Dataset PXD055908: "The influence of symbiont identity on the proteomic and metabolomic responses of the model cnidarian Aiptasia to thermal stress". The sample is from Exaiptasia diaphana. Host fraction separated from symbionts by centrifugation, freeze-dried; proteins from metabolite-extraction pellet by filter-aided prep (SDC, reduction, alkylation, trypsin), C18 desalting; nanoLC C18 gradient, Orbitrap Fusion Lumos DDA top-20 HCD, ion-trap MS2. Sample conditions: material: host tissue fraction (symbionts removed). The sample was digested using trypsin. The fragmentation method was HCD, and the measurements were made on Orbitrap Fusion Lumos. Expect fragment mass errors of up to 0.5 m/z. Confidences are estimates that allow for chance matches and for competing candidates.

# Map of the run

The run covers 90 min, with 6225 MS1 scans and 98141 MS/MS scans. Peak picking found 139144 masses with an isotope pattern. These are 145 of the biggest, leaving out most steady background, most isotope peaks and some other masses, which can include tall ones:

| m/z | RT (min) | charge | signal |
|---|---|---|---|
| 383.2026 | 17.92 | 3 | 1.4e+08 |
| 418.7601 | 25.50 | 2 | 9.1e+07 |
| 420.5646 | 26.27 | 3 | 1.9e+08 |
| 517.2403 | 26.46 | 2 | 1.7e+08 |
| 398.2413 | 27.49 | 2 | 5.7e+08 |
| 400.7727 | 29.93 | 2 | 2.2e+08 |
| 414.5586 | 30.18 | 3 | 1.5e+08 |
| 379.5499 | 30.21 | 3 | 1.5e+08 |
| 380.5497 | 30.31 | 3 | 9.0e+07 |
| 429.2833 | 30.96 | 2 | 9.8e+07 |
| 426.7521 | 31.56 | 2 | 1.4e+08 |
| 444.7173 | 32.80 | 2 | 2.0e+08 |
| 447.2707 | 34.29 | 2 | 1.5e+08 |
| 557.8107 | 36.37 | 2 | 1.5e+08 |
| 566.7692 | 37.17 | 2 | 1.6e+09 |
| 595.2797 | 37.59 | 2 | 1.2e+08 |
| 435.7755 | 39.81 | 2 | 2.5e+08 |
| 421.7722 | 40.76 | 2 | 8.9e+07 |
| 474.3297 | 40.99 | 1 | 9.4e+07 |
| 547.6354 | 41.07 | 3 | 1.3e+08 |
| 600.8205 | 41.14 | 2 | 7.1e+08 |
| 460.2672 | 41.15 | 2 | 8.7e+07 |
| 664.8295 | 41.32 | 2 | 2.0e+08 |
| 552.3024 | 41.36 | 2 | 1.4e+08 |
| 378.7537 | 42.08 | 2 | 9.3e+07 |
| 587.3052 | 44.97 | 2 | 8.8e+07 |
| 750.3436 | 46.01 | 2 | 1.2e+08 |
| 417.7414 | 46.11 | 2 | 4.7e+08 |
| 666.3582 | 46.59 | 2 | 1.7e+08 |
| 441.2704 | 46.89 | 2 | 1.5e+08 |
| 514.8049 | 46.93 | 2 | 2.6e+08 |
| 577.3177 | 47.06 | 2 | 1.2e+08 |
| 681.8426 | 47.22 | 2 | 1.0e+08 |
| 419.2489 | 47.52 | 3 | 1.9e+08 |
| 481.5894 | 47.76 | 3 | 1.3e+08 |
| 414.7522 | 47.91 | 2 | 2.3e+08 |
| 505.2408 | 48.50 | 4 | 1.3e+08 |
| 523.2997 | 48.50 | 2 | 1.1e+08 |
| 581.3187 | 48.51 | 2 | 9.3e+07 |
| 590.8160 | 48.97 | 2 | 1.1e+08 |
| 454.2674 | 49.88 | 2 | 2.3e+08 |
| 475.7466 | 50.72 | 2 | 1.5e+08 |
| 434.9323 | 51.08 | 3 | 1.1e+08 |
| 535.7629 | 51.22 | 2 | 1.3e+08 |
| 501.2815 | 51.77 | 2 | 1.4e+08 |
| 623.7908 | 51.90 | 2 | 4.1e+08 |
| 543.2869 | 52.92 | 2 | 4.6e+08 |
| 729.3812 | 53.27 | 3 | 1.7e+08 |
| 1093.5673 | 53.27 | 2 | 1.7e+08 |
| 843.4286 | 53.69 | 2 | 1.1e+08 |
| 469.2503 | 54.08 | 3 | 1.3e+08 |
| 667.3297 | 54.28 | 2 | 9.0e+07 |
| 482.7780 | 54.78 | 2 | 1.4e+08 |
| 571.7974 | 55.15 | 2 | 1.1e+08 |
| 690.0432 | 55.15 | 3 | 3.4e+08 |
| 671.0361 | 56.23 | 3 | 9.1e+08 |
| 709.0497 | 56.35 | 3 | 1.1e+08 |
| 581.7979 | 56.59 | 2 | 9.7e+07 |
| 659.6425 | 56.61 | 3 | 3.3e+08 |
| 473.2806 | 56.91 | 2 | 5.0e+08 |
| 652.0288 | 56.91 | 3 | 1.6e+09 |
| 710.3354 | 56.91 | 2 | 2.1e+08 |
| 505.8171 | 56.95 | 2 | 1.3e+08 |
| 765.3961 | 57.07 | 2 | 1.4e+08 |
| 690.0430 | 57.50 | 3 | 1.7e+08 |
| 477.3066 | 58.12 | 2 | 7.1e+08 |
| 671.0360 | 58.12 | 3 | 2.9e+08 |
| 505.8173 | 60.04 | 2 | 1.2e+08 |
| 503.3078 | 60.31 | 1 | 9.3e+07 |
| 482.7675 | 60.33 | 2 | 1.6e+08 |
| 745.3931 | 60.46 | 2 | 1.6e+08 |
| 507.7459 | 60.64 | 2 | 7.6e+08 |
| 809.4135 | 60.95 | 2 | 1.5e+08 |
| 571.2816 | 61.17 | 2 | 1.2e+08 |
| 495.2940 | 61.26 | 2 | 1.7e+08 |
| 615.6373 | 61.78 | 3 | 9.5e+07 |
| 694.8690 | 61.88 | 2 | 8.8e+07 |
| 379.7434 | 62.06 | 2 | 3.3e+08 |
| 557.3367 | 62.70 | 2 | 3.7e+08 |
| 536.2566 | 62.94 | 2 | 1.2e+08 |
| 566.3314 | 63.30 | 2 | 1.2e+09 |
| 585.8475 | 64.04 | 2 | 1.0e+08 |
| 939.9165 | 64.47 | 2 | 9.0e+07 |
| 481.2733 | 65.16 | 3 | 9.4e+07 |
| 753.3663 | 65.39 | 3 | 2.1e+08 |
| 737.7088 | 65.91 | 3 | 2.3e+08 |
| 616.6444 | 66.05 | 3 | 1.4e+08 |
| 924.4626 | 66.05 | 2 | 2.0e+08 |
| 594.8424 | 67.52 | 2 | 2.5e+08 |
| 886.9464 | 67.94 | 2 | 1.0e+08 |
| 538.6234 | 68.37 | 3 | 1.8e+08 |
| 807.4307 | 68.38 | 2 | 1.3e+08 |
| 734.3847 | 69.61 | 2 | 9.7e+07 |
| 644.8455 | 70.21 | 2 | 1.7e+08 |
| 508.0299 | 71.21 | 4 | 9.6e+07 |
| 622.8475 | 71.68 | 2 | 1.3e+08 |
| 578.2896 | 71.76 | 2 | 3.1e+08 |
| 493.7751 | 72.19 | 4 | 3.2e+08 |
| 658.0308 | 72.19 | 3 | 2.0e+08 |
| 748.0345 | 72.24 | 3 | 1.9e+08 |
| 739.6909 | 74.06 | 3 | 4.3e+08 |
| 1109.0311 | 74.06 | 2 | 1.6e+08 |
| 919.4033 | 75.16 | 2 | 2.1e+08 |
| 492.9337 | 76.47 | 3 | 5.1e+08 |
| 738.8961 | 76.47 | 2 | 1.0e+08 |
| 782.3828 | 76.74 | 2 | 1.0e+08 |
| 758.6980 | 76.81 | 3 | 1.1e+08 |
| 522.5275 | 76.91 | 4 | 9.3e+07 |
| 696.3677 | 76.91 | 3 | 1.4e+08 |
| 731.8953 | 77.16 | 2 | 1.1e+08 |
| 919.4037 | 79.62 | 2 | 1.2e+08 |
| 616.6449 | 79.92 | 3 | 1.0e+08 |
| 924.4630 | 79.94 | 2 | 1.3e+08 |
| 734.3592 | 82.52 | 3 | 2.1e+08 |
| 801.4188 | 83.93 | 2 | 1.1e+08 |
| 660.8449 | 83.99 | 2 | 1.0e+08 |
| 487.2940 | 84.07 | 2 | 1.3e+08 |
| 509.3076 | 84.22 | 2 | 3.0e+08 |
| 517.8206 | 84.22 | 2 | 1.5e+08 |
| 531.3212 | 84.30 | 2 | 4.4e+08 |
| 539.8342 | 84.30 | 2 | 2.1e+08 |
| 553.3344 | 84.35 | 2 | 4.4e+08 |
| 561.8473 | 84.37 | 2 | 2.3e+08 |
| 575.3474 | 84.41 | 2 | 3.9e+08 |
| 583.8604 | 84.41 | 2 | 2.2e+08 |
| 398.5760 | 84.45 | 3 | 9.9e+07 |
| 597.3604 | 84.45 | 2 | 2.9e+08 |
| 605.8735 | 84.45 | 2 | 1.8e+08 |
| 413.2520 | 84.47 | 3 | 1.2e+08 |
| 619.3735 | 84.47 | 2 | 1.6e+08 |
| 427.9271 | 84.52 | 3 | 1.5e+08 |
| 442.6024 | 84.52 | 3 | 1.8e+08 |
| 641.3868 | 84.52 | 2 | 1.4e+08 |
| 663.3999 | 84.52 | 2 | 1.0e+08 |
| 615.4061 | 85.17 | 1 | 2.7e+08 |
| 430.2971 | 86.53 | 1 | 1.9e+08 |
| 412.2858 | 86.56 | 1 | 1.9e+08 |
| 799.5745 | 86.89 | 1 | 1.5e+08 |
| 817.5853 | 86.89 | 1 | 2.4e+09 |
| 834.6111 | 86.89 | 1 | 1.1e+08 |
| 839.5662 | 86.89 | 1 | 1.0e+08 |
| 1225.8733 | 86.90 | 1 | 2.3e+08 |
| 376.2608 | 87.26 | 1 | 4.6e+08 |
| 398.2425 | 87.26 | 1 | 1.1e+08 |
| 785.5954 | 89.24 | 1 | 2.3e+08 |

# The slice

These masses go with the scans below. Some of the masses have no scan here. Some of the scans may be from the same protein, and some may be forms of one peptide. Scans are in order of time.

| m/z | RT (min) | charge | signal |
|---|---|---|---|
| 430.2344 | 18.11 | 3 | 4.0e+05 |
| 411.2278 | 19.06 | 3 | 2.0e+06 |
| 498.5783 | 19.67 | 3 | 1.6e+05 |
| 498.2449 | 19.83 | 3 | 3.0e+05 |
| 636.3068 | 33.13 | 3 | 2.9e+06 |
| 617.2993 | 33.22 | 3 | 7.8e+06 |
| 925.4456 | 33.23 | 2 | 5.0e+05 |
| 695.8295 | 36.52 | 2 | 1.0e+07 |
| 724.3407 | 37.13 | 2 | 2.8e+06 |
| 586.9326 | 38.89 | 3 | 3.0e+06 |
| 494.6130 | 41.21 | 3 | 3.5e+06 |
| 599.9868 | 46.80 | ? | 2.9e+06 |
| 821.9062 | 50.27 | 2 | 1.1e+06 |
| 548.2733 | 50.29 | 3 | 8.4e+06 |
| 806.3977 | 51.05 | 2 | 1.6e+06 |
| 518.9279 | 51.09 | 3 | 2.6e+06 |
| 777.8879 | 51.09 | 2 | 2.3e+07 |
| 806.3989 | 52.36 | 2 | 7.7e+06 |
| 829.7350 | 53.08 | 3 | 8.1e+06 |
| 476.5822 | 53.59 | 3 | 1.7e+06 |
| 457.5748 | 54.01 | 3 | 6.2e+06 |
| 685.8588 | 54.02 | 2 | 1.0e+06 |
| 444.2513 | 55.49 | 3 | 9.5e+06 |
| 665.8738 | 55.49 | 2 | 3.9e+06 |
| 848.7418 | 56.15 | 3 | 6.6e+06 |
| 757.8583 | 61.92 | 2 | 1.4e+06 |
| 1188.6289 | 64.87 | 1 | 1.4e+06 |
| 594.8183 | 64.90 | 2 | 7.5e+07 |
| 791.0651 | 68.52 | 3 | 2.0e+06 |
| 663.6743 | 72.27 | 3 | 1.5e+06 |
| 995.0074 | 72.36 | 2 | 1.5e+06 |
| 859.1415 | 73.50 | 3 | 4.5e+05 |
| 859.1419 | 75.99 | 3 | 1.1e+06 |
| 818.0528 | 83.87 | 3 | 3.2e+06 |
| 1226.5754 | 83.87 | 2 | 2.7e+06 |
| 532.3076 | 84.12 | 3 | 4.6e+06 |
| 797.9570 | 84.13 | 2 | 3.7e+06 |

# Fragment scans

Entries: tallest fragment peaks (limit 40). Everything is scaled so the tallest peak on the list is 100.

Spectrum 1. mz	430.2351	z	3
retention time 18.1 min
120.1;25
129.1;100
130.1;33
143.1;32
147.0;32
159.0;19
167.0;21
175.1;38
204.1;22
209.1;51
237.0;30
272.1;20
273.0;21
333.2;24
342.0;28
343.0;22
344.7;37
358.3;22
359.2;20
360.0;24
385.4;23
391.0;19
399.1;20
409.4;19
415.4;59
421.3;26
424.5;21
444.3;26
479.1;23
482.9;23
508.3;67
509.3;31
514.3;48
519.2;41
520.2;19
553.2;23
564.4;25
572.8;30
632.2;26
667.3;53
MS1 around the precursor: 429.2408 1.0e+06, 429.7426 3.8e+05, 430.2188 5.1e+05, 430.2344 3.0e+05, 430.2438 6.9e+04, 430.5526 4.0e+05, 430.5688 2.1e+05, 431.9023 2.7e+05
Candidates:
#1 HVSGGALGGH[Carbamidomethyl]AIR, probability 0.70
Source protein: Peptidase C1A papain C-terminal domain-containing protein (A0A913WWU2), if the peptide is right
Ion assignments: 667.3 is y6 | 209.1 is a2 | 175.1 is y1 | 237.0 is b2 | 553.2 is y4 | 359.2 is y3 | 391.0 is y7 2+

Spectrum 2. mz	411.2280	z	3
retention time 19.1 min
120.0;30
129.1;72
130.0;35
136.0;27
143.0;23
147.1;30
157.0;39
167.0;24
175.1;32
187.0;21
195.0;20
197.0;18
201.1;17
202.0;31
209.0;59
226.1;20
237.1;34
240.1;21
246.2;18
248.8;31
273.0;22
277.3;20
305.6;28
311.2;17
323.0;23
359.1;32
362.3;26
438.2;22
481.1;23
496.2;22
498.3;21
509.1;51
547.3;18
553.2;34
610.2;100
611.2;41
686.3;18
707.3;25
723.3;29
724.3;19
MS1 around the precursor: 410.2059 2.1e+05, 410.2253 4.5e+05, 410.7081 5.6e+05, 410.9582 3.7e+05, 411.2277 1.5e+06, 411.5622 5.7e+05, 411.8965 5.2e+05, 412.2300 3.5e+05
Candidates:
#1 HVSGGALGGHAIR, probability 0.99
Source protein: Peptidase C1A papain C-terminal domain-containing protein (A0A913WWU2)
Ion assignments: 610.2 is y6 | 209.0 is a2 | 509.1 is b6 | 611.2 is y6 isotope | 157.0 is y1-H2O | 553.2 is y5 | 237.1 is b2 | 359.1 is y3 | 175.1 is y1 | 723.3 is y7 | 305.6 is y6 2+ | 362.3 is y7 2+ | 438.2 is b5 | 496.2 is y4 | 498.3 is y11 2+ | 277.3 is y5 2+ | 246.2 is b6-H2O 2+

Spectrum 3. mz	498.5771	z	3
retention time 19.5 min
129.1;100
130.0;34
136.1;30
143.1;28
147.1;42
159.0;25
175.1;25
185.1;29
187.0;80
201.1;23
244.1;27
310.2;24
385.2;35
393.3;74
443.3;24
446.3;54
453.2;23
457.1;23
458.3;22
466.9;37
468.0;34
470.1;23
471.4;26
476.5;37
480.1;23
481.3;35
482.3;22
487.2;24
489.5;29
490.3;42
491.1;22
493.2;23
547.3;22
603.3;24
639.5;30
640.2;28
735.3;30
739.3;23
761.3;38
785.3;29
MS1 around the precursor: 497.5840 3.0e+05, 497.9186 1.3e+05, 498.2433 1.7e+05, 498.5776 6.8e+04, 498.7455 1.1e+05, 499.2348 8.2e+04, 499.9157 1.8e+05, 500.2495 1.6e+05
Candidates:
#1 DVTDTAEASGSSKPK picked at isotope +1, probability 0.90
Source protein: BTB domain-containing protein (A0A913Y9M9)
Ion assignments: 129.1 is y1-H2O | 187.0 is a2 | 393.3 is y12 3+ or b8-H2O 2+ | 147.1 is y1 | 761.3 is y8 | 481.3 is y10 2+ | 785.3 is b8-H2O | 640.2 is y13 2+ | 244.1 is y2 | 603.3 is y6

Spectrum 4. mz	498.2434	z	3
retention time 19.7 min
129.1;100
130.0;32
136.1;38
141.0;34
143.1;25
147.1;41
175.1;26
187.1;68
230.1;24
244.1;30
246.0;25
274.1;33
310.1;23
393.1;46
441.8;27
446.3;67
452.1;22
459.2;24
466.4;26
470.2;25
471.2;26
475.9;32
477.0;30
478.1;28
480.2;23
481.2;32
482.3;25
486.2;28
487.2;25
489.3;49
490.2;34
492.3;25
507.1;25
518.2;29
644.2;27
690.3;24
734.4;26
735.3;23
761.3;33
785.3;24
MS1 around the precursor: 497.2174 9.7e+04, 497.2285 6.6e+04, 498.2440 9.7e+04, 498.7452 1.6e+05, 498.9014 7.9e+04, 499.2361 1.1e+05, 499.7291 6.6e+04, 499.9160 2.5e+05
Candidates:
#1 DVTDTAEASGSSKPK, probability 0.95
Source protein: BTB domain-containing protein (A0A913Y9M9)
Ion assignments: 129.1 is y1-H2O | 187.1 is a2 | 393.1 is b8-H2O 2+ or y12 3+ | 147.1 is y1 | 761.3 is y8 | 481.2 is y10 2+ | 244.1 is y2 | 492.3 is prec-H2O 3+ | 785.3 is b8-H2O | 459.2 is y4 | 230.1 is y4 2+ | 690.3 is y7

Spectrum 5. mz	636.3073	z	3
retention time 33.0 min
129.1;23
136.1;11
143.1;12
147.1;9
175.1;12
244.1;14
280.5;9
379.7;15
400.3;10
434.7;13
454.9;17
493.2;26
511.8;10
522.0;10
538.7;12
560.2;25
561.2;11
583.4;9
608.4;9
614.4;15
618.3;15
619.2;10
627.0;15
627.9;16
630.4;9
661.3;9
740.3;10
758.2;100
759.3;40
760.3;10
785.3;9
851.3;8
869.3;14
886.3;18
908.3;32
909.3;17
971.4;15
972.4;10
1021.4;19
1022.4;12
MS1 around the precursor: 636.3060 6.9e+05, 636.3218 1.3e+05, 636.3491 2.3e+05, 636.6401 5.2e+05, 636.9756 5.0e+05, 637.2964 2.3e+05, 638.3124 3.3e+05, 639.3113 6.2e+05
Candidates:
#1 GH[Carbamidomethyl]LQPC[Carbamidomethyl]TGIQPTPQC[Carbamidomethyl]R, probability 0.45
#2 [Carbamidomethyl]-GHLQPC[Carbamidomethyl]TGIQPTPQC[Carbamidomethyl]R, probability 0.25
These differ only in where the modification sits.
Source protein: Peptidase C1A papain C-terminal domain-containing protein (A0A913WWU2), if the peptide is right
Ion assignments for the leading candidate: 758.2 is y6 | 759.3 is y6 isotope | 908.3 is b8 | 493.2 is b4 | 560.2 is y4 | 1021.4 is b9 | 886.3 is y7 | 909.3 is b8 isotope | 454.9 is b8 2+ | 379.7 is y6 2+ | 869.3 is y7-NH3 | 175.1 is y1 | 1022.4 is b9 isotope | 561.2 is y4 isotope | 740.3 is y6-H2O | 630.4 is prec-H2O 3+ | 280.5 is y4 2+ | 661.3 is y5 | 851.3 is b7

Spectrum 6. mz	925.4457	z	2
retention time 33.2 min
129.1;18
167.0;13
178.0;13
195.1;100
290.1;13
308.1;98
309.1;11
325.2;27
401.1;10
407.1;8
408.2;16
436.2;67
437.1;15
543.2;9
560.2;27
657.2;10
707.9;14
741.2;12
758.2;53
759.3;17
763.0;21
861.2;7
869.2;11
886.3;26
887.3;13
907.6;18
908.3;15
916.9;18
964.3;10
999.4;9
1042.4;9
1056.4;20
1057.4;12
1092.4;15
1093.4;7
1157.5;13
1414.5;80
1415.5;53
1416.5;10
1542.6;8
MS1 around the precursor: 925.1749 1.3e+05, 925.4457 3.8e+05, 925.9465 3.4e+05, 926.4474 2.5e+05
Candidates:
#1 GHLQPC[Carbamidomethyl]TGIQPTPQC[Carbamidomethyl]R, probability 0.99
Source protein: Peptidase C1A papain C-terminal domain-containing protein (A0A913WWU2)
Ion assignments: 195.1 is b2 | 308.1 is b3 | 1414.5 is y12 | 436.2 is b4 | 1415.5 is y12 isotope | 758.2 is y6 | 560.2 is y4 | 886.3 is y7 | 1056.4 is y9 | 759.3 is y6 isotope | 408.2 is a4 | 437.1 is b4 isotope | 1092.4 is b10 | 707.9 is y12 2+ | 887.3 is y7 isotope | 1157.5 is y10 | 290.1 is b3-H2O | 167.0 is a2 | 1057.4 is y9 isotope | 741.2 is y6-NH3 | 869.2 is y7-NH3 | 964.3 is b9 | 999.4 is y8 | 1542.6 is y13 | 1093.4 is b10 isotope

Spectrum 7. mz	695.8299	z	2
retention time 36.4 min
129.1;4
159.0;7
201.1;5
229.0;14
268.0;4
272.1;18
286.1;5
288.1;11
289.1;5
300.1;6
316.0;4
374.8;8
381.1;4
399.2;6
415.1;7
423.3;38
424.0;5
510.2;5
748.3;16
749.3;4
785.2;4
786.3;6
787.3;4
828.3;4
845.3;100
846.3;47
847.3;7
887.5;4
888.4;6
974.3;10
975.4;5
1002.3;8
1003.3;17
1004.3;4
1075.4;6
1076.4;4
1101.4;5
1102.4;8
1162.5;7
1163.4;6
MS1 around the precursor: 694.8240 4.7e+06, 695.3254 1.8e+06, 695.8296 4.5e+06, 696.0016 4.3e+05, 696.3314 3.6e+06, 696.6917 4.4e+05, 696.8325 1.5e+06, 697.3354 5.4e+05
Candidates:
#1 IDSTEPPYSEPR, probability 0.99
Source protein: Elongation factor 1-alpha (A0A913XGE3)
Ion assignments: 845.3 is y7 | 846.3 is y7 isotope | 423.3 is y7 2+ | 272.1 is y2 | 748.3 is y6 | 229.0 is b2 | 288.1 is a3 | 974.3 is y8 | 374.8 is y6 2+ | 1102.4 is b10-NH3 | 1162.5 is y10 | 399.2 is b4-H2O | 1075.4 is y9 | 201.1 is a2 | 975.4 is y8 isotope | 1101.4 is b10-H2O | 749.3 is y6 isotope | 316.0 is b3 | 828.3 is y7-NH3 | 1076.4 is y9 isotope

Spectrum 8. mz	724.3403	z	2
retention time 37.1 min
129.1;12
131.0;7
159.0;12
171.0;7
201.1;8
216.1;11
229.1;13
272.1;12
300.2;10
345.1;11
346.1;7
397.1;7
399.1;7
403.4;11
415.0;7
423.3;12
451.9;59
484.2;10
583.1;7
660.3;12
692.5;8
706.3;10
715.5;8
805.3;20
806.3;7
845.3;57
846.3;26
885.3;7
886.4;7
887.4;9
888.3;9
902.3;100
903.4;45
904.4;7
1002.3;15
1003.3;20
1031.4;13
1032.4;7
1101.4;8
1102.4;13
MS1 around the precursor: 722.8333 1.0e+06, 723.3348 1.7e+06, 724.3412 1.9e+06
Relative to scan 7, this peptide measures about 57.02 Da heavier. The peaks in common include that scan's b2 and y2. Moved by the same mass, divided by the ion's charge: that scan's y6 to 805.3, y6 2+ to 403.4, y7 to 902.3, y7 2+ to 451.9, y8 to 1031.4.
Candidates:
#1 IDSTEPPYSE[Carbamidomethyl]PR, probability 0.65
Source protein: Elongation factor 1-alpha (A0A913XGE3), if the peptide is right
Ion assignments: 902.3 is y7 | 451.9 is y7 2+ | 805.3 is y6 | 1031.4 is y8 | 229.1 is b2 | 272.1 is y2 | 403.4 is y6 2+ | 201.1 is a2 | 399.1 is b4-H2O | 1032.4 is y8 isotope | 806.3 is y6 isotope

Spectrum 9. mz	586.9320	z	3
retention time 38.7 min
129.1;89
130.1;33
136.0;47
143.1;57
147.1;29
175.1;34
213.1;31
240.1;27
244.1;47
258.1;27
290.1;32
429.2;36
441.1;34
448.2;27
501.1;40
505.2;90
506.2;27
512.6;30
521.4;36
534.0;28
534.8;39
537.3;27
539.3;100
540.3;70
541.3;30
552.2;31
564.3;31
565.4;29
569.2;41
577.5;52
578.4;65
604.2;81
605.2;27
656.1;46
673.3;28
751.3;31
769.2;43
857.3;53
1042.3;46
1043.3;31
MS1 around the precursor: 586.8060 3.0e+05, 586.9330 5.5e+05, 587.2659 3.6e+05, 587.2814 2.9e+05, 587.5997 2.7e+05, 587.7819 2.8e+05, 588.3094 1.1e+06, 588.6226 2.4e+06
Candidates:
#1 GHDEC[Carbamidomethyl]GIESGIVGGM[Oxidation]PK, probability 0.99
Source protein: Peptidase C1A papain C-terminal domain-containing protein (A0A913WWU2)
Ion assignments: 505.2 is y5 | 604.2 is y6 | 578.4 is b11 2+ | 244.1 is y2 | 1042.3 is b10 | 656.1 is b6 or b13 2+ | 769.2 is b7 | 1043.3 is b10 isotope | 552.2 is y11 2+ | 147.1 is y1 | 448.2 is y4 | 506.2 is y5 isotope | 605.2 is y6 isotope

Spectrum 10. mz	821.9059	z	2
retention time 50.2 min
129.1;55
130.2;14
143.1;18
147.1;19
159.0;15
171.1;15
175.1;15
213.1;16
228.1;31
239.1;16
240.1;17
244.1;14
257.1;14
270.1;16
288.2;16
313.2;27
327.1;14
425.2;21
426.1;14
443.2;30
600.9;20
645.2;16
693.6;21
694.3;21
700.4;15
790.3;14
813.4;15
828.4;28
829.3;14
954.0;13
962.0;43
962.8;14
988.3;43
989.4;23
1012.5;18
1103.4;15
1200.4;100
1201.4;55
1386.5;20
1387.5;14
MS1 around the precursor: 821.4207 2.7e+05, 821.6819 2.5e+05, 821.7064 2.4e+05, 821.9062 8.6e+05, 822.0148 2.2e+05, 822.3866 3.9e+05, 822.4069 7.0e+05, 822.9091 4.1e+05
Candidates:
#1 KQWPDC[Carbamidomethyl]PSINEIR, probability 0.99
Source protein: Peptidase C1A papain C-terminal domain-containing protein (A0A913WWU2)
Ion assignments: 1200.4 is y10 | 1201.4 is y10 isotope | 988.3 is y8 | 443.2 is b3 | 828.4 is y7 | 989.4 is y8 isotope | 694.3 is y11 2+ | 425.2 is b3-H2O | 1386.5 is y11 | 600.9 is y10 2+ | 240.1 is b2-NH3 | 288.2 is y2 | 270.1 is y2-H2O | 239.1 is b2-H2O | 1103.4 is y9 | 159.0 is Imm-W | 175.1 is y1 | 1387.5 is y11 isotope | 257.1 is b2 | 829.3 is y7 isotope

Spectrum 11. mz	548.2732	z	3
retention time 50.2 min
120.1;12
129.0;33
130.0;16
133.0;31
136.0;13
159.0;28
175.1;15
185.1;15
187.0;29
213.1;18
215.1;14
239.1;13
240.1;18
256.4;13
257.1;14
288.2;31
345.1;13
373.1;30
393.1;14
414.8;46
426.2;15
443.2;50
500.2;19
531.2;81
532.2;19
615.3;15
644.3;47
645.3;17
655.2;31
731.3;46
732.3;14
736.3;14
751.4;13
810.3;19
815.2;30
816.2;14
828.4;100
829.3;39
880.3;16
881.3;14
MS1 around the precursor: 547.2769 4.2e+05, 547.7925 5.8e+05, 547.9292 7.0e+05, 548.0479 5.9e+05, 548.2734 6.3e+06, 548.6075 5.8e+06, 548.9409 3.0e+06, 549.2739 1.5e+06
Same neutral mass as scan 10, at another charge and at about the same time. Shared peaks include scan 10's b2, b3, y1, y2 and y7.
Candidates:
#1 KQWPDC[Carbamidomethyl]PSINEIR, probability 0.99
Source protein: Peptidase C1A papain C-terminal domain-containing protein (A0A913WWU2)
Ion assignments: 828.4 is y7 | 531.2 is y4 | 443.2 is b3 | 644.3 is y5 | 731.3 is y6 | 414.8 is y7 2+ | 829.3 is y7 isotope | 129.0 is b2 2+ | 655.2 is b5 | 288.2 is y2 | 815.2 is b6 | 159.0 is Imm-W | 532.2 is y4 isotope | 810.3 is y7-H2O | 500.2 is b8 2+ | 240.1 is b2-NH3 | 645.3 is y5 isotope | 426.2 is b3-NH3 | 175.1 is y1 | 816.2 is b6 isotope | 257.1 is b2 | 732.3 is y6 isotope | 239.1 is b2-H2O

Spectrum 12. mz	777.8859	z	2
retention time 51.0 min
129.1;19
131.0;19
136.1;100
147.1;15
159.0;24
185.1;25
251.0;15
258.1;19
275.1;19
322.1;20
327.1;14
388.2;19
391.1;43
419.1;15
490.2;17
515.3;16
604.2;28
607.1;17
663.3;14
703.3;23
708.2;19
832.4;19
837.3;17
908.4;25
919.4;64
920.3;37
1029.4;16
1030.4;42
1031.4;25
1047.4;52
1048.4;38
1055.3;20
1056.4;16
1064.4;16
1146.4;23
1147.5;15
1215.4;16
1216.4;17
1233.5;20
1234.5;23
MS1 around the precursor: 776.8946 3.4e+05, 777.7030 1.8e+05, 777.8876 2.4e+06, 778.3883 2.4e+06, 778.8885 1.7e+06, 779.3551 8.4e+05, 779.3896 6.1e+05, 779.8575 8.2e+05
Candidates:
#1 SAYSVQSEVSEIQK, probability 0.99
Source protein: Peptidase C1A papain C-terminal domain-containing protein (A0A913WWU2)
Ion assignments: 136.1 is Imm-Y | 919.4 is y8 | 1047.4 is y9 | 391.1 is b4-H2O | 1030.4 is y9-NH3 | 1048.4 is y9 isotope | 920.3 is y8 isotope | 604.2 is y5 | 1031.4 is y9-NH3 isotope | 159.0 is b2 | 703.3 is y6 | 1146.4 is y10 | 322.1 is b3 | 1233.5 is y11 | 258.1 is y2-NH3 | 275.1 is y2 | 832.4 is y7 | 388.2 is y3 | 131.0 is a2 | 490.2 is b5-H2O | 1029.4 is y9-H2O | 515.3 is y9-H2O 2+ | 147.1 is y1 | 1147.5 is y10 isotope

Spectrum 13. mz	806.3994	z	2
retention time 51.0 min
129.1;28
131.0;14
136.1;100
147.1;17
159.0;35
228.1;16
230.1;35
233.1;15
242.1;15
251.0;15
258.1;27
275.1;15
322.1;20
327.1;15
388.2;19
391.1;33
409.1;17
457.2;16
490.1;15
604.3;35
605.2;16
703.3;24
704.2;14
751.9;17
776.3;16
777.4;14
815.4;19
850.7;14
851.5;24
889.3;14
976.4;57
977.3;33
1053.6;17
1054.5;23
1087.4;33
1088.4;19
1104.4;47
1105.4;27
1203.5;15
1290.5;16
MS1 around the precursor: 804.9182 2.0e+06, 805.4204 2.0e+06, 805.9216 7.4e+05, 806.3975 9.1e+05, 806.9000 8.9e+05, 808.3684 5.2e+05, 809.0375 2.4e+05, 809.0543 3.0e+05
Against scan 12, this peptide measures about 57.03 Da heavier. Recurring here: that scan's b2, b3, y1, y2, y3, y5 and y6. Shifted by that mass: that scan's y7 to 889.3, y8 to 976.4, y9 to 1104.4, y10 to 1203.5, y11 to 1290.5.
Candidates:
#1 SAYSVQSE[Carbamidomethyl]VSEIQK, probability 0.90
Source protein: Peptidase C1A papain C-terminal domain-containing protein (A0A913WWU2)
Ion assignments: 136.1 is Imm-Y | 976.4 is y8 | 1104.4 is y9 | 604.3 is y5 | 159.0 is b2 | 391.1 is b4-H2O | 977.3 is y8 isotope | 129.1 is y1-H2O | 1105.4 is y9 isotope | 258.1 is y2-NH3 | 703.3 is y6 | 322.1 is b3 | 388.2 is y3 | 147.1 is y1 | 409.1 is b4 | 1290.5 is y11 | 605.2 is y5 isotope | 275.1 is y2 | 490.1 is b5-H2O | 1203.5 is y10 | 889.3 is y7 | 131.0 is a2 | 704.2 is y6 isotope

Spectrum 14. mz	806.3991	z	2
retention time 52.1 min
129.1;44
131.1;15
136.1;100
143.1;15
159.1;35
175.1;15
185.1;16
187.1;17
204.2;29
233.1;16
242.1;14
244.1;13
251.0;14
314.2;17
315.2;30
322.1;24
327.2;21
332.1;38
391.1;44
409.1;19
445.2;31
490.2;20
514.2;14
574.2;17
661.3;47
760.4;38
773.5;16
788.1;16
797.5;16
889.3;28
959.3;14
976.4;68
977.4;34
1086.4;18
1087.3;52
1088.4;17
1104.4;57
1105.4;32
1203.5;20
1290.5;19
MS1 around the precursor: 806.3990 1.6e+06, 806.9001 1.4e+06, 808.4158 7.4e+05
Candidates: no confident match

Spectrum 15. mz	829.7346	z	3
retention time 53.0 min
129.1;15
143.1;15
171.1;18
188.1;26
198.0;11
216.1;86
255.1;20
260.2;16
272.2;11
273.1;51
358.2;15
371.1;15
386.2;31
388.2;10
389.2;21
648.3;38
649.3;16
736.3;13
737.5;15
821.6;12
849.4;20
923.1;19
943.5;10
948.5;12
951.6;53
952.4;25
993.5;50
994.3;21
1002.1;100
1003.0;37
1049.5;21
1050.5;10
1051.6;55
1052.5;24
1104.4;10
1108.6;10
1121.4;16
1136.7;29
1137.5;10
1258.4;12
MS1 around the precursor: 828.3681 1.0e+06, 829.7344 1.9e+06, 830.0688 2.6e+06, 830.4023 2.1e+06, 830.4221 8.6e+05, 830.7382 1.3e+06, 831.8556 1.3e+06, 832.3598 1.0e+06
Candidates:
#1 NTGLVTGGQWNTHQGC[Carbamidomethyl]QPYQIK, probability 0.99
Source protein: Peptidase C1A papain C-terminal domain-containing protein (A0A913WWU2)
Ion assignments: 1002.1 is y17 2+ | 216.1 is b2 | 1051.6 is y18 2+ | 951.6 is y16 2+ | 273.1 is b3 | 993.5 is y8 | 648.3 is y5 | 386.2 is b4 | 1136.7 is y20 2+ | 188.1 is a2 | 994.3 is y8 isotope | 389.2 is y6 2+ | 255.1 is b3-H2O | 923.1 is y15 2+ | 260.2 is y2 | 649.3 is y5 isotope | 1121.4 is y9 | 358.2 is a4 | 371.1 is y3-NH3 | 129.1 is y1-H2O | 737.5 is y12 2+ | 821.6 is y13-H2O 2+ | 1258.4 is y10 | 198.0 is b2-H2O | 388.2 is y3

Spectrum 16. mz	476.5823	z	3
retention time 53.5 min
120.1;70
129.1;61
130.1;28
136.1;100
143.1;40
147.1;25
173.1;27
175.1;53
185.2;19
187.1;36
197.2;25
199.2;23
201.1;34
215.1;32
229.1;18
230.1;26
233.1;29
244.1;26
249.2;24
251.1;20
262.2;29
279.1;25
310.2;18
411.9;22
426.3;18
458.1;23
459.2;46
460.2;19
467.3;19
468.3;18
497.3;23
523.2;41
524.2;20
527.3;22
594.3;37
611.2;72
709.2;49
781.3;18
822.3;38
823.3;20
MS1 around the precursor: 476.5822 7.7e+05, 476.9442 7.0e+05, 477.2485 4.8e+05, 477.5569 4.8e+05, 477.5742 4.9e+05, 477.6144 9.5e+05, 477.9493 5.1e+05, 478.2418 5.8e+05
Candidates:
#1 YDITIIDAPGH[Carbamidomethyl]R, probability 0.90
Source protein: Elongation factor 1-alpha (A0A913XGE3)
Ion assignments: 136.1 is Imm-Y | 175.1 is y1 | 709.2 is y6 | 523.2 is y4 | 822.3 is y7 | 594.3 is y5 | 262.2 is y4 2+ | 279.1 is b2 | 411.9 is y7 2+ | 823.3 is y7 isotope | 251.1 is a2 | 185.2 is y2 2+ | 426.3 is y3

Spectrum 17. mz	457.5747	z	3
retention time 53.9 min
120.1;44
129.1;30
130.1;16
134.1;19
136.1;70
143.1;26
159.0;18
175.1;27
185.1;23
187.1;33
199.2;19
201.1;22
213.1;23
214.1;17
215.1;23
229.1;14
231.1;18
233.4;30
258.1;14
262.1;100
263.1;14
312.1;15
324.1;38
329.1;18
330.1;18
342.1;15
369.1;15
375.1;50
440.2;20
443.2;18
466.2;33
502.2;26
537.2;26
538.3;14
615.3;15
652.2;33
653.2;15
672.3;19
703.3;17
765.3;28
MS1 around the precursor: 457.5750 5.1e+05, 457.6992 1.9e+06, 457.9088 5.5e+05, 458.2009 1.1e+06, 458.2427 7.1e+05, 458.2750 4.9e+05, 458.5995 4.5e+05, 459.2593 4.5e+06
Relative to scan 16, this peptide measures about 57.02 Da lighter. Shared peaks include that scan's y1. Moved by the same mass: scan 16's y3 to 369.1, y4 to 466.2, y5 to 537.2, y6 to 652.2, y7 to 765.3.
Candidates:
#1 YDITIIDAPGHR, probability 0.99
Source protein: Elongation factor 1-alpha (A0A913XGE3)
Ion assignments: 136.1 is Imm-Y | 652.2 is y6 | 466.2 is y4 | 765.3 is y7 | 175.1 is y1 | 537.2 is y5 | 185.1 is y3 2+ | 440.2 is y8 2+ | 653.2 is y6 isotope | 369.1 is y3 | 312.1 is y2

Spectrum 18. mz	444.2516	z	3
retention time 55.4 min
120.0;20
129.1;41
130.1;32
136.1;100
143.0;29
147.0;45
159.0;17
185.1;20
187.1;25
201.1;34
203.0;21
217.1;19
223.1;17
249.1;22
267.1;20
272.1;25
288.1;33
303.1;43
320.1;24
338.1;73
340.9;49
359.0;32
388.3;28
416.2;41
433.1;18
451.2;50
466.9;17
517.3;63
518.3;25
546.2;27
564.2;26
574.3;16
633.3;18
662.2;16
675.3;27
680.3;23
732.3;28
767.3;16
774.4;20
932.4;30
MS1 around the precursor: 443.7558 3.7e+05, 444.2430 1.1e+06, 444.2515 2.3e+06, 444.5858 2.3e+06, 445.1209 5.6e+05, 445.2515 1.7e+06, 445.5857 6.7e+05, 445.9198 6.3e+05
Candidates:
#1 EHALLSYTLGVK, probability 0.99
Source protein: Elongation factor 1-alpha (A0A913XGE3)
Ion assignments: 136.1 is Imm-Y | 338.1 is b3 | 517.3 is y5 | 451.2 is b4 | 340.9 is y6 2+ | 147.0 is y1 | 303.1 is y3 | 129.1 is y1-H2O | 416.2 is y4 | 546.2 is b5-H2O | 564.2 is b5 | 518.3 is y5 isotope | 320.1 is b3-H2O | 680.3 is y6 | 249.1 is b2-H2O | 267.1 is b2 | 433.1 is b4-H2O | 633.3 is b6-H2O | 767.3 is y7

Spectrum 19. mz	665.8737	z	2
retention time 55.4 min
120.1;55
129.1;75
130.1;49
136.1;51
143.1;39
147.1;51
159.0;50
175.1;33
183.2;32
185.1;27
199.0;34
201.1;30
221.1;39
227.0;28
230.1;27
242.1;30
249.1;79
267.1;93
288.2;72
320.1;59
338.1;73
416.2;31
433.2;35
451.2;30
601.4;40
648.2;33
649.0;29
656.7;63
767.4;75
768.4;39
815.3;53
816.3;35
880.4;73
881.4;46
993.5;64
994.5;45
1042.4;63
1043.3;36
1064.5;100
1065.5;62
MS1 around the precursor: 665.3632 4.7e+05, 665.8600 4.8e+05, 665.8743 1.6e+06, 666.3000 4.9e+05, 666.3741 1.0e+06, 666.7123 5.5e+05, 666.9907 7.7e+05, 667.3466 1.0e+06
The same neutral mass as scan 18, in a different charge state and at about the same time. The peaks in common include that scan's b2, b3, b4, y1, y4 and y7.
Candidates:
#1 EHALLSYTLGVK, probability 0.99
Source protein: Elongation factor 1-alpha (A0A913XGE3)
Ion assignments: 1064.5 is y10 | 267.1 is b2 | 249.1 is b2-H2O | 767.4 is y7 | 129.1 is y1-H2O | 880.4 is y8 | 338.1 is b3 | 993.5 is y9 | 656.7 is prec-H2O 2+ | 1065.5 is y10 isotope | 320.1 is b3-H2O | 147.1 is y1 | 136.1 is Imm-Y | 881.4 is y8 isotope | 994.5 is y9 isotope | 601.4 is y11 2+ | 768.4 is y7 isotope | 433.2 is b4-H2O | 416.2 is y4 | 451.2 is b4

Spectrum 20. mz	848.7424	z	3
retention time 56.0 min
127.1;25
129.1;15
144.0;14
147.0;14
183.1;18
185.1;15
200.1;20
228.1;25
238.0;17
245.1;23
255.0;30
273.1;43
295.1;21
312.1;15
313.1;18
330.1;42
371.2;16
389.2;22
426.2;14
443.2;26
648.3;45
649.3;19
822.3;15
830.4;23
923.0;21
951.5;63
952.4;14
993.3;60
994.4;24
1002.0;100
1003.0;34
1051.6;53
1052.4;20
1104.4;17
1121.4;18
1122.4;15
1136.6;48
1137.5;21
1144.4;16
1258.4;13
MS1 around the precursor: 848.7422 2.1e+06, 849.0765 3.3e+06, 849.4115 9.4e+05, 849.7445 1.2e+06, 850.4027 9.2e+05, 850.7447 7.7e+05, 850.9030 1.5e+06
Candidates:
#1 [Carbamidomethyl]-NTGLVTGGQWNTHQGC[Carbamidomethyl]QPYQIK, probability 0.50
Source protein: Peptidase C1A papain C-terminal domain-containing protein (A0A913WWU2), if the peptide is right
Ion assignments: 1002.0 is y17 2+ | 951.5 is y16 2+ | 993.3 is y8 | 1051.6 is y18 2+ | 1136.6 is y20 2+ | 648.3 is y5 | 273.1 is b2 | 330.1 is b3 | 255.0 is b2-H2O | 443.2 is b4 | 994.4 is y8 isotope | 830.4 is y13 2+ | 245.1 is a2 | 389.2 is y6 2+ | 923.0 is y15 2+ | 649.3 is y5 isotope | 1121.4 is y9 | 313.1 is b3-NH3 | 1104.4 is y9-NH3 | 371.2 is y3-NH3 | 312.1 is b3-H2O | 129.1 is y1-H2O | 1122.4 is y9 isotope | 426.2 is b4-NH3 | 144.0 is a1 | 147.0 is y1 | 1258.4 is y10

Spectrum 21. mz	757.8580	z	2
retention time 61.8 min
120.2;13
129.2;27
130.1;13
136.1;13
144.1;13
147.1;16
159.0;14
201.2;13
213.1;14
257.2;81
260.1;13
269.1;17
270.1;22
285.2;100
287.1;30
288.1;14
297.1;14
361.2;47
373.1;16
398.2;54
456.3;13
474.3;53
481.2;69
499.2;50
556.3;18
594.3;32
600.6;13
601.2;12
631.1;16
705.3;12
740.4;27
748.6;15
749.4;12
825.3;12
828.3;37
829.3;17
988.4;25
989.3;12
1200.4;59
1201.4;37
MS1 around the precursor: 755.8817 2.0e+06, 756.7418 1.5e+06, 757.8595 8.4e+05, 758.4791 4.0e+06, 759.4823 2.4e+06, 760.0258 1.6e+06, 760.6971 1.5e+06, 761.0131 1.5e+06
Compared with scan 10, the neutral mass is about 128.10 Da lighter. The peaks in common include scan 10's y7, y8, y10 and y10 2+.
Candidates:
#1 QWPDC[Carbamidomethyl]PSINEIR, probability 0.65
Source protein: Peptidase C1A papain C-terminal domain-containing protein (A0A913WWU2), if the peptide is right
Ion assignments: 1200.4 is y10 | 499.2 is a4 | 828.3 is y7 | 1201.4 is y10 isotope | 287.1 is a2 | 988.4 is y8 | 270.1 is y2-H2O | 829.3 is y7 isotope | 748.6 is prec-H2O 2+ | 159.0 is Imm-W | 297.1 is b2-H2O | 600.6 is y10 2+ | 989.3 is y8 isotope

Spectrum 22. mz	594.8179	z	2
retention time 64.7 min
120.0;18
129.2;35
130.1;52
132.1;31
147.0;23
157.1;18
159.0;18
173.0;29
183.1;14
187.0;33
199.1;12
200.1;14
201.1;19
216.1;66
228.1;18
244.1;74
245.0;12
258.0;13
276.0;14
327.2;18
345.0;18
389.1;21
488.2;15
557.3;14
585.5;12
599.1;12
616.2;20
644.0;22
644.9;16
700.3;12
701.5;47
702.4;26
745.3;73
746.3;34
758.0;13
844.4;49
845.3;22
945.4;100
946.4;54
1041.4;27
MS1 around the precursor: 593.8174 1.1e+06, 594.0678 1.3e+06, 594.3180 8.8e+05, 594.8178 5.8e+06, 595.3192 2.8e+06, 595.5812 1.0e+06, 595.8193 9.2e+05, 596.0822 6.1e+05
Candidates:
#1 GWTVEQVLEK, probability 0.99
Source protein: Elongation factor 1-alpha (A0A913XGE3)
Ion assignments: 945.4 is y8 | 244.1 is b2 | 745.3 is y6 | 216.1 is a2 | 946.4 is y8 isotope | 844.4 is y7 | 746.3 is y6 isotope | 147.0 is y1 | 845.3 is y7 isotope | 389.1 is y3 | 616.2 is y5 | 327.2 is b3-H2O | 159.0 is Imm-W | 345.0 is b3 | 488.2 is y4 | 557.3 is y9-H2O 2+ | 276.0 is y2 | 258.0 is y2-H2O

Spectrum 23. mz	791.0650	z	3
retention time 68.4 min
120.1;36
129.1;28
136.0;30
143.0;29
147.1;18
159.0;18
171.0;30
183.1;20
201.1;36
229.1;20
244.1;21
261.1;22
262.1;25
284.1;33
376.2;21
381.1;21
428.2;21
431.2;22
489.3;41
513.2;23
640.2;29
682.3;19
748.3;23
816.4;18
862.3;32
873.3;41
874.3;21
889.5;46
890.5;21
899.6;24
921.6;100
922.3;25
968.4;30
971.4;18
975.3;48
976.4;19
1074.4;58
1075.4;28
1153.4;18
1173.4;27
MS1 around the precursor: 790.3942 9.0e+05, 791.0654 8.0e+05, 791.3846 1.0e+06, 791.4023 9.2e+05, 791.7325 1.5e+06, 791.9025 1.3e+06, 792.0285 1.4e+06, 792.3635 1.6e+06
Candidates: no peptide assigned

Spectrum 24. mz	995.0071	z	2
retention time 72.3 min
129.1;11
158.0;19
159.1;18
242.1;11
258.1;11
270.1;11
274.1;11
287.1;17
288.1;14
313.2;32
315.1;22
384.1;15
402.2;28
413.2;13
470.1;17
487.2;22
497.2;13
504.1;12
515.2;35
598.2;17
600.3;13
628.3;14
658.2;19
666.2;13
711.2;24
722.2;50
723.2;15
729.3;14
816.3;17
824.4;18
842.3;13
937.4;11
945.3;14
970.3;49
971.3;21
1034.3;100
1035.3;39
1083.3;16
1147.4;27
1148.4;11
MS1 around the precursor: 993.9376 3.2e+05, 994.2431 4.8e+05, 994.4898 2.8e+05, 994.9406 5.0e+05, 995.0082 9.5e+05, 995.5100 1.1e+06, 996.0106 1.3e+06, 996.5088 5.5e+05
Candidates:
#1 SGEAGIITLIPSKPM[Oxidation]C[Carbamidomethyl]VEA, probability 0.99
Source protein: Elongation factor 1-alpha (A0A913XGE3)
Ion assignments: 1034.3 is y9 | 722.2 is y6 | 1035.3 is y9 isotope | 515.2 is b6 | 402.2 is b5 | 1147.4 is y10 | 711.2 is b8-H2O | 487.2 is a6 | 824.4 is b9-H2O | 384.1 is b5-H2O | 723.2 is y6 isotope | 628.3 is b7 | 729.3 is b8 | 497.2 is b6-H2O | 600.3 is a7 | 842.3 is b9 | 1148.4 is y10 isotope | 937.4 is y8 | 274.1 is b3

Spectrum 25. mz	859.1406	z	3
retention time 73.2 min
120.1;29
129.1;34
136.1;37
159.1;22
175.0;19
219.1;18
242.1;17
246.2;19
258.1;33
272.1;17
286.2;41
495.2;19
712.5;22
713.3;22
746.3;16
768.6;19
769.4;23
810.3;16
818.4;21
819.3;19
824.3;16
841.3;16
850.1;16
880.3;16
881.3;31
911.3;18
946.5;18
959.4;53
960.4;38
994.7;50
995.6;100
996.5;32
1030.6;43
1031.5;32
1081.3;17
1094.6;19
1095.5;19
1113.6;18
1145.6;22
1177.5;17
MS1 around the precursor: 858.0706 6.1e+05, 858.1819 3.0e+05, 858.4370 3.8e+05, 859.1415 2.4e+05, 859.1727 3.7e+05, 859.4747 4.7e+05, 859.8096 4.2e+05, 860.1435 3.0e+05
Candidates:
#1 VE[Carbamidomethyl]TGILKPGM[Oxidation]VVTFAPTAITTEVK, probability 0.20
#2 [Carbamidomethyl]-VETGILKPGM[Oxidation]VVTFAPTAITTEVK, probability 0.20
These differ only in where the modification sits.
Source protein: Elongation factor 1-alpha (A0A913XGE3), if the peptide is right
Ion assignments for the leading candidate: 959.4 is y9 | 1030.6 is y10 | 286.2 is b2 | 960.4 is y9 isotope | 129.1 is y1-H2O | 258.1 is a2 | 1031.5 is y10 isotope | 120.1 is Imm-F | 1145.6 is y22 2+ | 246.2 is y2 | 1095.5 is y21 2+ | 1177.5 is y11 | 841.3 is y16 2+

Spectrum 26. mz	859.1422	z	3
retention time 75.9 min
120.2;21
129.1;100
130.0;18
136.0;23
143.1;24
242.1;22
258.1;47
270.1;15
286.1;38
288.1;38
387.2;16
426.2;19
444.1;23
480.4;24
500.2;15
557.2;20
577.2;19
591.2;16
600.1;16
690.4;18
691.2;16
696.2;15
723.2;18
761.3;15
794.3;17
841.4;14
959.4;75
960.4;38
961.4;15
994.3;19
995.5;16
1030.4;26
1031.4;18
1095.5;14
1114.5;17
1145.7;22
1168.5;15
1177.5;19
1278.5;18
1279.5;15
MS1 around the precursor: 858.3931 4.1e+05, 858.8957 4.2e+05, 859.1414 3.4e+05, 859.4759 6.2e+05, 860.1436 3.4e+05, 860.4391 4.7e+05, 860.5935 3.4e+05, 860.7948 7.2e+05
Candidates:
#1 [Carbamidomethyl]-VETGILKPGM[Oxidation]VVTFAPTAITTEVK, probability 0.55
#2 VE[Carbamidomethyl]TGILKPGM[Oxidation]VVTFAPTAITTEVK, probability 0.20
These differ only in where the modification sits.
Source protein: Elongation factor 1-alpha (A0A913XGE3), if the peptide is right
Ion assignments for the leading candidate: 129.1 is a1 or y1-H2O | 959.4 is y9 | 258.1 is a2 | 960.4 is y9 isotope | 286.1 is b2 | 1030.4 is y10 | 480.4 is y9 2+ | 444.1 is b4 | 1145.7 is y22 2+ | 120.2 is Imm-F | 557.2 is b5 | 426.2 is b4-H2O | 1177.5 is y11 | 577.2 is y5 | 1278.5 is y12 | 690.4 is y6 | 1031.4 is y10 isotope | 600.1 is b11 2+ | 387.2 is b3 | 761.3 is y7 | 1279.5 is y12 isotope | 1095.5 is y21 2+ | 841.4 is y16 2+

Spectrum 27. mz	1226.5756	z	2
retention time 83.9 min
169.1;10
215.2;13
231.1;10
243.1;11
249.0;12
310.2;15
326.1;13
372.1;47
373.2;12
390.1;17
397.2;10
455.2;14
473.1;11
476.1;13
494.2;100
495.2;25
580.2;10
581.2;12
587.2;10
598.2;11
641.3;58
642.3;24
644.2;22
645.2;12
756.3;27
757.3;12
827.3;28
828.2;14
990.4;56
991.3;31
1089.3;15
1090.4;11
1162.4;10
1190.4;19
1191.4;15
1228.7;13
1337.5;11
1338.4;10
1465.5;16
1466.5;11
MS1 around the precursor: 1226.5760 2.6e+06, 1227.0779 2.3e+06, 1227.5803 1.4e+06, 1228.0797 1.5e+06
Candidates:
#1 EIM[Oxidation]TNGPVEGAFTVYADFPSYK, probability 0.99
Source protein: Peptidase C1A papain C-terminal domain-containing protein (A0A913WWU2)
Ion assignments: 494.2 is y4 | 641.3 is y5 | 990.4 is y8 | 372.1 is b3-H2O | 991.3 is y8 isotope | 827.3 is y7 | 756.3 is y6 | 495.2 is y4 isotope | 642.3 is y5 isotope | 644.2 is b6-H2O | 1190.4 is y10 | 390.1 is b3 | 1465.5 is y13 | 1089.3 is y9 | 310.2 is y2 | 1191.4 is y10 isotope | 828.2 is y7 isotope | 215.2 is a2 | 476.1 is y4-H2O | 373.2 is b3-H2O isotope | 757.3 is y6 isotope | 1337.5 is y11 | 473.1 is b4-H2O | 1466.5 is y13 isotope | 1090.4 is y9 isotope | 243.1 is b2 | 1338.4 is y11 isotope | 397.2 is y3 | 1162.4 is y21 2+ | 587.2 is b5-H2O

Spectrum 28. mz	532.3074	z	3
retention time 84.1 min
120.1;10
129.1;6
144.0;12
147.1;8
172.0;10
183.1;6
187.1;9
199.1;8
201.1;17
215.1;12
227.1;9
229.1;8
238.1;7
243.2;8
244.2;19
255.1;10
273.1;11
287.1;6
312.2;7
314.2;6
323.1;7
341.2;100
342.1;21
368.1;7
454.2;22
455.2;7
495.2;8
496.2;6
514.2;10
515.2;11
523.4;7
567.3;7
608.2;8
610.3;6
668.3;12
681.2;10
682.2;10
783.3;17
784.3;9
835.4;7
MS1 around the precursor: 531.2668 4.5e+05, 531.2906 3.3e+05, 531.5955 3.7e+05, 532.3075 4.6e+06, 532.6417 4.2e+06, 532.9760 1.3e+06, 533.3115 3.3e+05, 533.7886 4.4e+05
Candidates:
#1 GNTLLEALDTIIPPK, probability 0.99
Source protein: Elongation factor 1-alpha (A0A913XGE3)
Ion assignments: 341.2 is y3 | 454.2 is y4 | 244.2 is y2 | 783.3 is y7 | 144.0 is a2 | 668.3 is y6 | 273.1 is b3 | 515.2 is b10 2+ | 172.0 is b2 | 255.1 is b3-H2O | 784.3 is y7 isotope | 227.1 is y2-NH3 | 147.1 is y1 | 323.1 is y3-H2O | 567.3 is y5 | 368.1 is b4-H2O | 610.3 is b6-H2O | 129.1 is y1-H2O

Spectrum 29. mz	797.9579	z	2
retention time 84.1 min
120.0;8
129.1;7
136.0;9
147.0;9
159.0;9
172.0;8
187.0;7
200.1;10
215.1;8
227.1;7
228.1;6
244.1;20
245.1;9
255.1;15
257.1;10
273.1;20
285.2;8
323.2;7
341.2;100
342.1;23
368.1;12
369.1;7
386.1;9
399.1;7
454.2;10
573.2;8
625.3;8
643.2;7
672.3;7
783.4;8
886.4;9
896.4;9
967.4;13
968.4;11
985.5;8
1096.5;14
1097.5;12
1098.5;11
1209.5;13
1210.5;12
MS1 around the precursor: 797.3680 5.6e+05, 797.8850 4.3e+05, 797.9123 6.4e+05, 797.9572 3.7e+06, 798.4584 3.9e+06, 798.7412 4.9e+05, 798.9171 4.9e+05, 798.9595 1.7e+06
The same neutral mass as scan 28, at another charge and at about the same time. The peaks in common include that scan's b2, b3, y1, y2, y3, y4 and y7.
Candidates:
#1 GNTLLEALDTIIPPK, probability 0.99
Source protein: Elongation factor 1-alpha (A0A913XGE3)
Ion assignments: 341.2 is y3 | 244.1 is y2 | 273.1 is b3 | 255.1 is b3-H2O | 1096.5 is y10 | 967.4 is y9 | 1209.5 is y11 | 1097.5 is y10 isotope | 368.1 is b4-H2O | 1210.5 is y11 isotope | 454.2 is y4 | 386.1 is b4 | 896.4 is y8 | 147.0 is y1 | 172.0 is b2 | 783.4 is y7 | 129.1 is y1-H2O | 227.1 is y2-NH3 | 323.2 is y3-H2O

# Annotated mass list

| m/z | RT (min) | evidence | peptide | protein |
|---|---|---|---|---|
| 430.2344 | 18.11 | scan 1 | HVSGGALGGH[Carbamidomethyl]AIR (uncertain) | Peptidase C1A papain C-terminal domain-containing protein (A0A913WWU2), if the peptide is right |
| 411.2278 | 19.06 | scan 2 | HVSGGALGGHAIR | Peptidase C1A papain C-terminal domain-containing protein (A0A913WWU2) |
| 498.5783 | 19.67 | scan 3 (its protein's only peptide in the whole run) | DVTDTAEASGSSKPK picked at isotope +1 | BTB domain-containing protein (A0A913Y9M9) (rests on one peptide) |
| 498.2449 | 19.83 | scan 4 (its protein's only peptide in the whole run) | DVTDTAEASGSSKPK | BTB domain-containing protein (A0A913Y9M9) (rests on one peptide) |
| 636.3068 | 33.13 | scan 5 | GH[Carbamidomethyl]LQPC[Carbamidomethyl]TGIQPTPQC[Carbamidomethyl]R (only a guess) | Peptidase C1A papain C-terminal domain-containing protein (A0A913WWU2), if the peptide is right |
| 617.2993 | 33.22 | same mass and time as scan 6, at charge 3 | GHLQPC[Carbamidomethyl]TGIQPTPQC[Carbamidomethyl]R | Peptidase C1A papain C-terminal domain-containing protein (A0A913WWU2) |
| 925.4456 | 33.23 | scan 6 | GHLQPC[Carbamidomethyl]TGIQPTPQC[Carbamidomethyl]R | Peptidase C1A papain C-terminal domain-containing protein (A0A913WWU2) |
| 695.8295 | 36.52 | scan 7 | IDSTEPPYSEPR | Elongation factor 1-alpha (A0A913XGE3) |
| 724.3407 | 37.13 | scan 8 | IDSTEPPYSE[Carbamidomethyl]PR (uncertain) | Elongation factor 1-alpha (A0A913XGE3), if the peptide is right |
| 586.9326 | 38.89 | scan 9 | GHDEC[Carbamidomethyl]GIESGIVGGM[Oxidation]PK | Peptidase C1A papain C-terminal domain-containing protein (A0A913WWU2) |
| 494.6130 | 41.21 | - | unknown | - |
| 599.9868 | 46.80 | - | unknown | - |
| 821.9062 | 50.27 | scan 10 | KQWPDC[Carbamidomethyl]PSINEIR | Peptidase C1A papain C-terminal domain-containing protein (A0A913WWU2) |
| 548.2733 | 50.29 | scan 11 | KQWPDC[Carbamidomethyl]PSINEIR | Peptidase C1A papain C-terminal domain-containing protein (A0A913WWU2) |
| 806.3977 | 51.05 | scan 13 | SAYSVQSE[Carbamidomethyl]VSEIQK | Peptidase C1A papain C-terminal domain-containing protein (A0A913WWU2) |
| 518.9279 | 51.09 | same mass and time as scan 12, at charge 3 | SAYSVQSEVSEIQK | Peptidase C1A papain C-terminal domain-containing protein (A0A913WWU2) |
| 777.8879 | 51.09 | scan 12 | SAYSVQSEVSEIQK | Peptidase C1A papain C-terminal domain-containing protein (A0A913WWU2) |
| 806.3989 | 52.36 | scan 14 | unknown | - |
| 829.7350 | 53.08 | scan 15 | NTGLVTGGQWNTHQGC[Carbamidomethyl]QPYQIK | Peptidase C1A papain C-terminal domain-containing protein (A0A913WWU2) |
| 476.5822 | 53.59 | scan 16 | YDITIIDAPGH[Carbamidomethyl]R | Elongation factor 1-alpha (A0A913XGE3) |
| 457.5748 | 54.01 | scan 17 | YDITIIDAPGHR | Elongation factor 1-alpha (A0A913XGE3) |
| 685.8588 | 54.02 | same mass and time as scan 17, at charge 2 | YDITIIDAPGHR | Elongation factor 1-alpha (A0A913XGE3) |
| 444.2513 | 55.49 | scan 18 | EHALLSYTLGVK | Elongation factor 1-alpha (A0A913XGE3) |
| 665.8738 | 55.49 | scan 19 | EHALLSYTLGVK | Elongation factor 1-alpha (A0A913XGE3) |
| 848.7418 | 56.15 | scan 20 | [Carbamidomethyl]-NTGLVTGGQWNTHQGC[Carbamidomethyl]QPYQIK (only a guess) | Peptidase C1A papain C-terminal domain-containing protein (A0A913WWU2), if the peptide is right |
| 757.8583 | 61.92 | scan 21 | QWPDC[Carbamidomethyl]PSINEIR (uncertain) | Peptidase C1A papain C-terminal domain-containing protein (A0A913WWU2), if the peptide is right |
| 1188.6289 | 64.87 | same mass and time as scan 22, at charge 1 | GWTVEQVLEK | Elongation factor 1-alpha (A0A913XGE3) |
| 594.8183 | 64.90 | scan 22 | GWTVEQVLEK | Elongation factor 1-alpha (A0A913XGE3) |
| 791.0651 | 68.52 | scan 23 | unknown | - |
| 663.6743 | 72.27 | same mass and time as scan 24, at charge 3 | SGEAGIITLIPSKPM[Oxidation]C[Carbamidomethyl]VEA | Elongation factor 1-alpha (A0A913XGE3) |
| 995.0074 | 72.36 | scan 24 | SGEAGIITLIPSKPM[Oxidation]C[Carbamidomethyl]VEA | Elongation factor 1-alpha (A0A913XGE3) |
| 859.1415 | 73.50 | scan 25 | VE[Carbamidomethyl]TGILKPGM[Oxidation]VVTFAPTAITTEVK (only a guess) | Elongation factor 1-alpha (A0A913XGE3), if the peptide is right |
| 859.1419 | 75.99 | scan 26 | [Carbamidomethyl]-VETGILKPGM[Oxidation]VVTFAPTAITTEVK (uncertain) | Elongation factor 1-alpha (A0A913XGE3), if the peptide is right |
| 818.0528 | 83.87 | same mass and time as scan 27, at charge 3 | EIM[Oxidation]TNGPVEGAFTVYADFPSYK | Peptidase C1A papain C-terminal domain-containing protein (A0A913WWU2) |
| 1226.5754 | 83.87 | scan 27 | EIM[Oxidation]TNGPVEGAFTVYADFPSYK | Peptidase C1A papain C-terminal domain-containing protein (A0A913WWU2) |
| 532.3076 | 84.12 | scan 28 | GNTLLEALDTIIPPK | Elongation factor 1-alpha (A0A913XGE3) |
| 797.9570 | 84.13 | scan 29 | GNTLLEALDTIIPPK | Elongation factor 1-alpha (A0A913XGE3) |

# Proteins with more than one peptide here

- Scans 2, 6, 9, 10, 11, 12, 13, 15 and 27: 7 peptides of Peptidase C1A papain C-terminal domain-containing protein (A0A913WWU2). These scans cover residues 90-102, 165-186, 194-209, 229-264, 270-282 and 316-332 of its 334 residues. Scans 1, 5, 20 and 21 may belong here too.
- Scans 7, 16, 17, 18, 19, 22, 24, 28 and 29: 6 peptides of Elongation factor 1-alpha (A0A913XGE3). These scans cover residues 88-99, 138-149, 158-169, 216-225, 234-248 and 405-423 of its 471 residues. Scans 8, 25 and 26 may belong here too.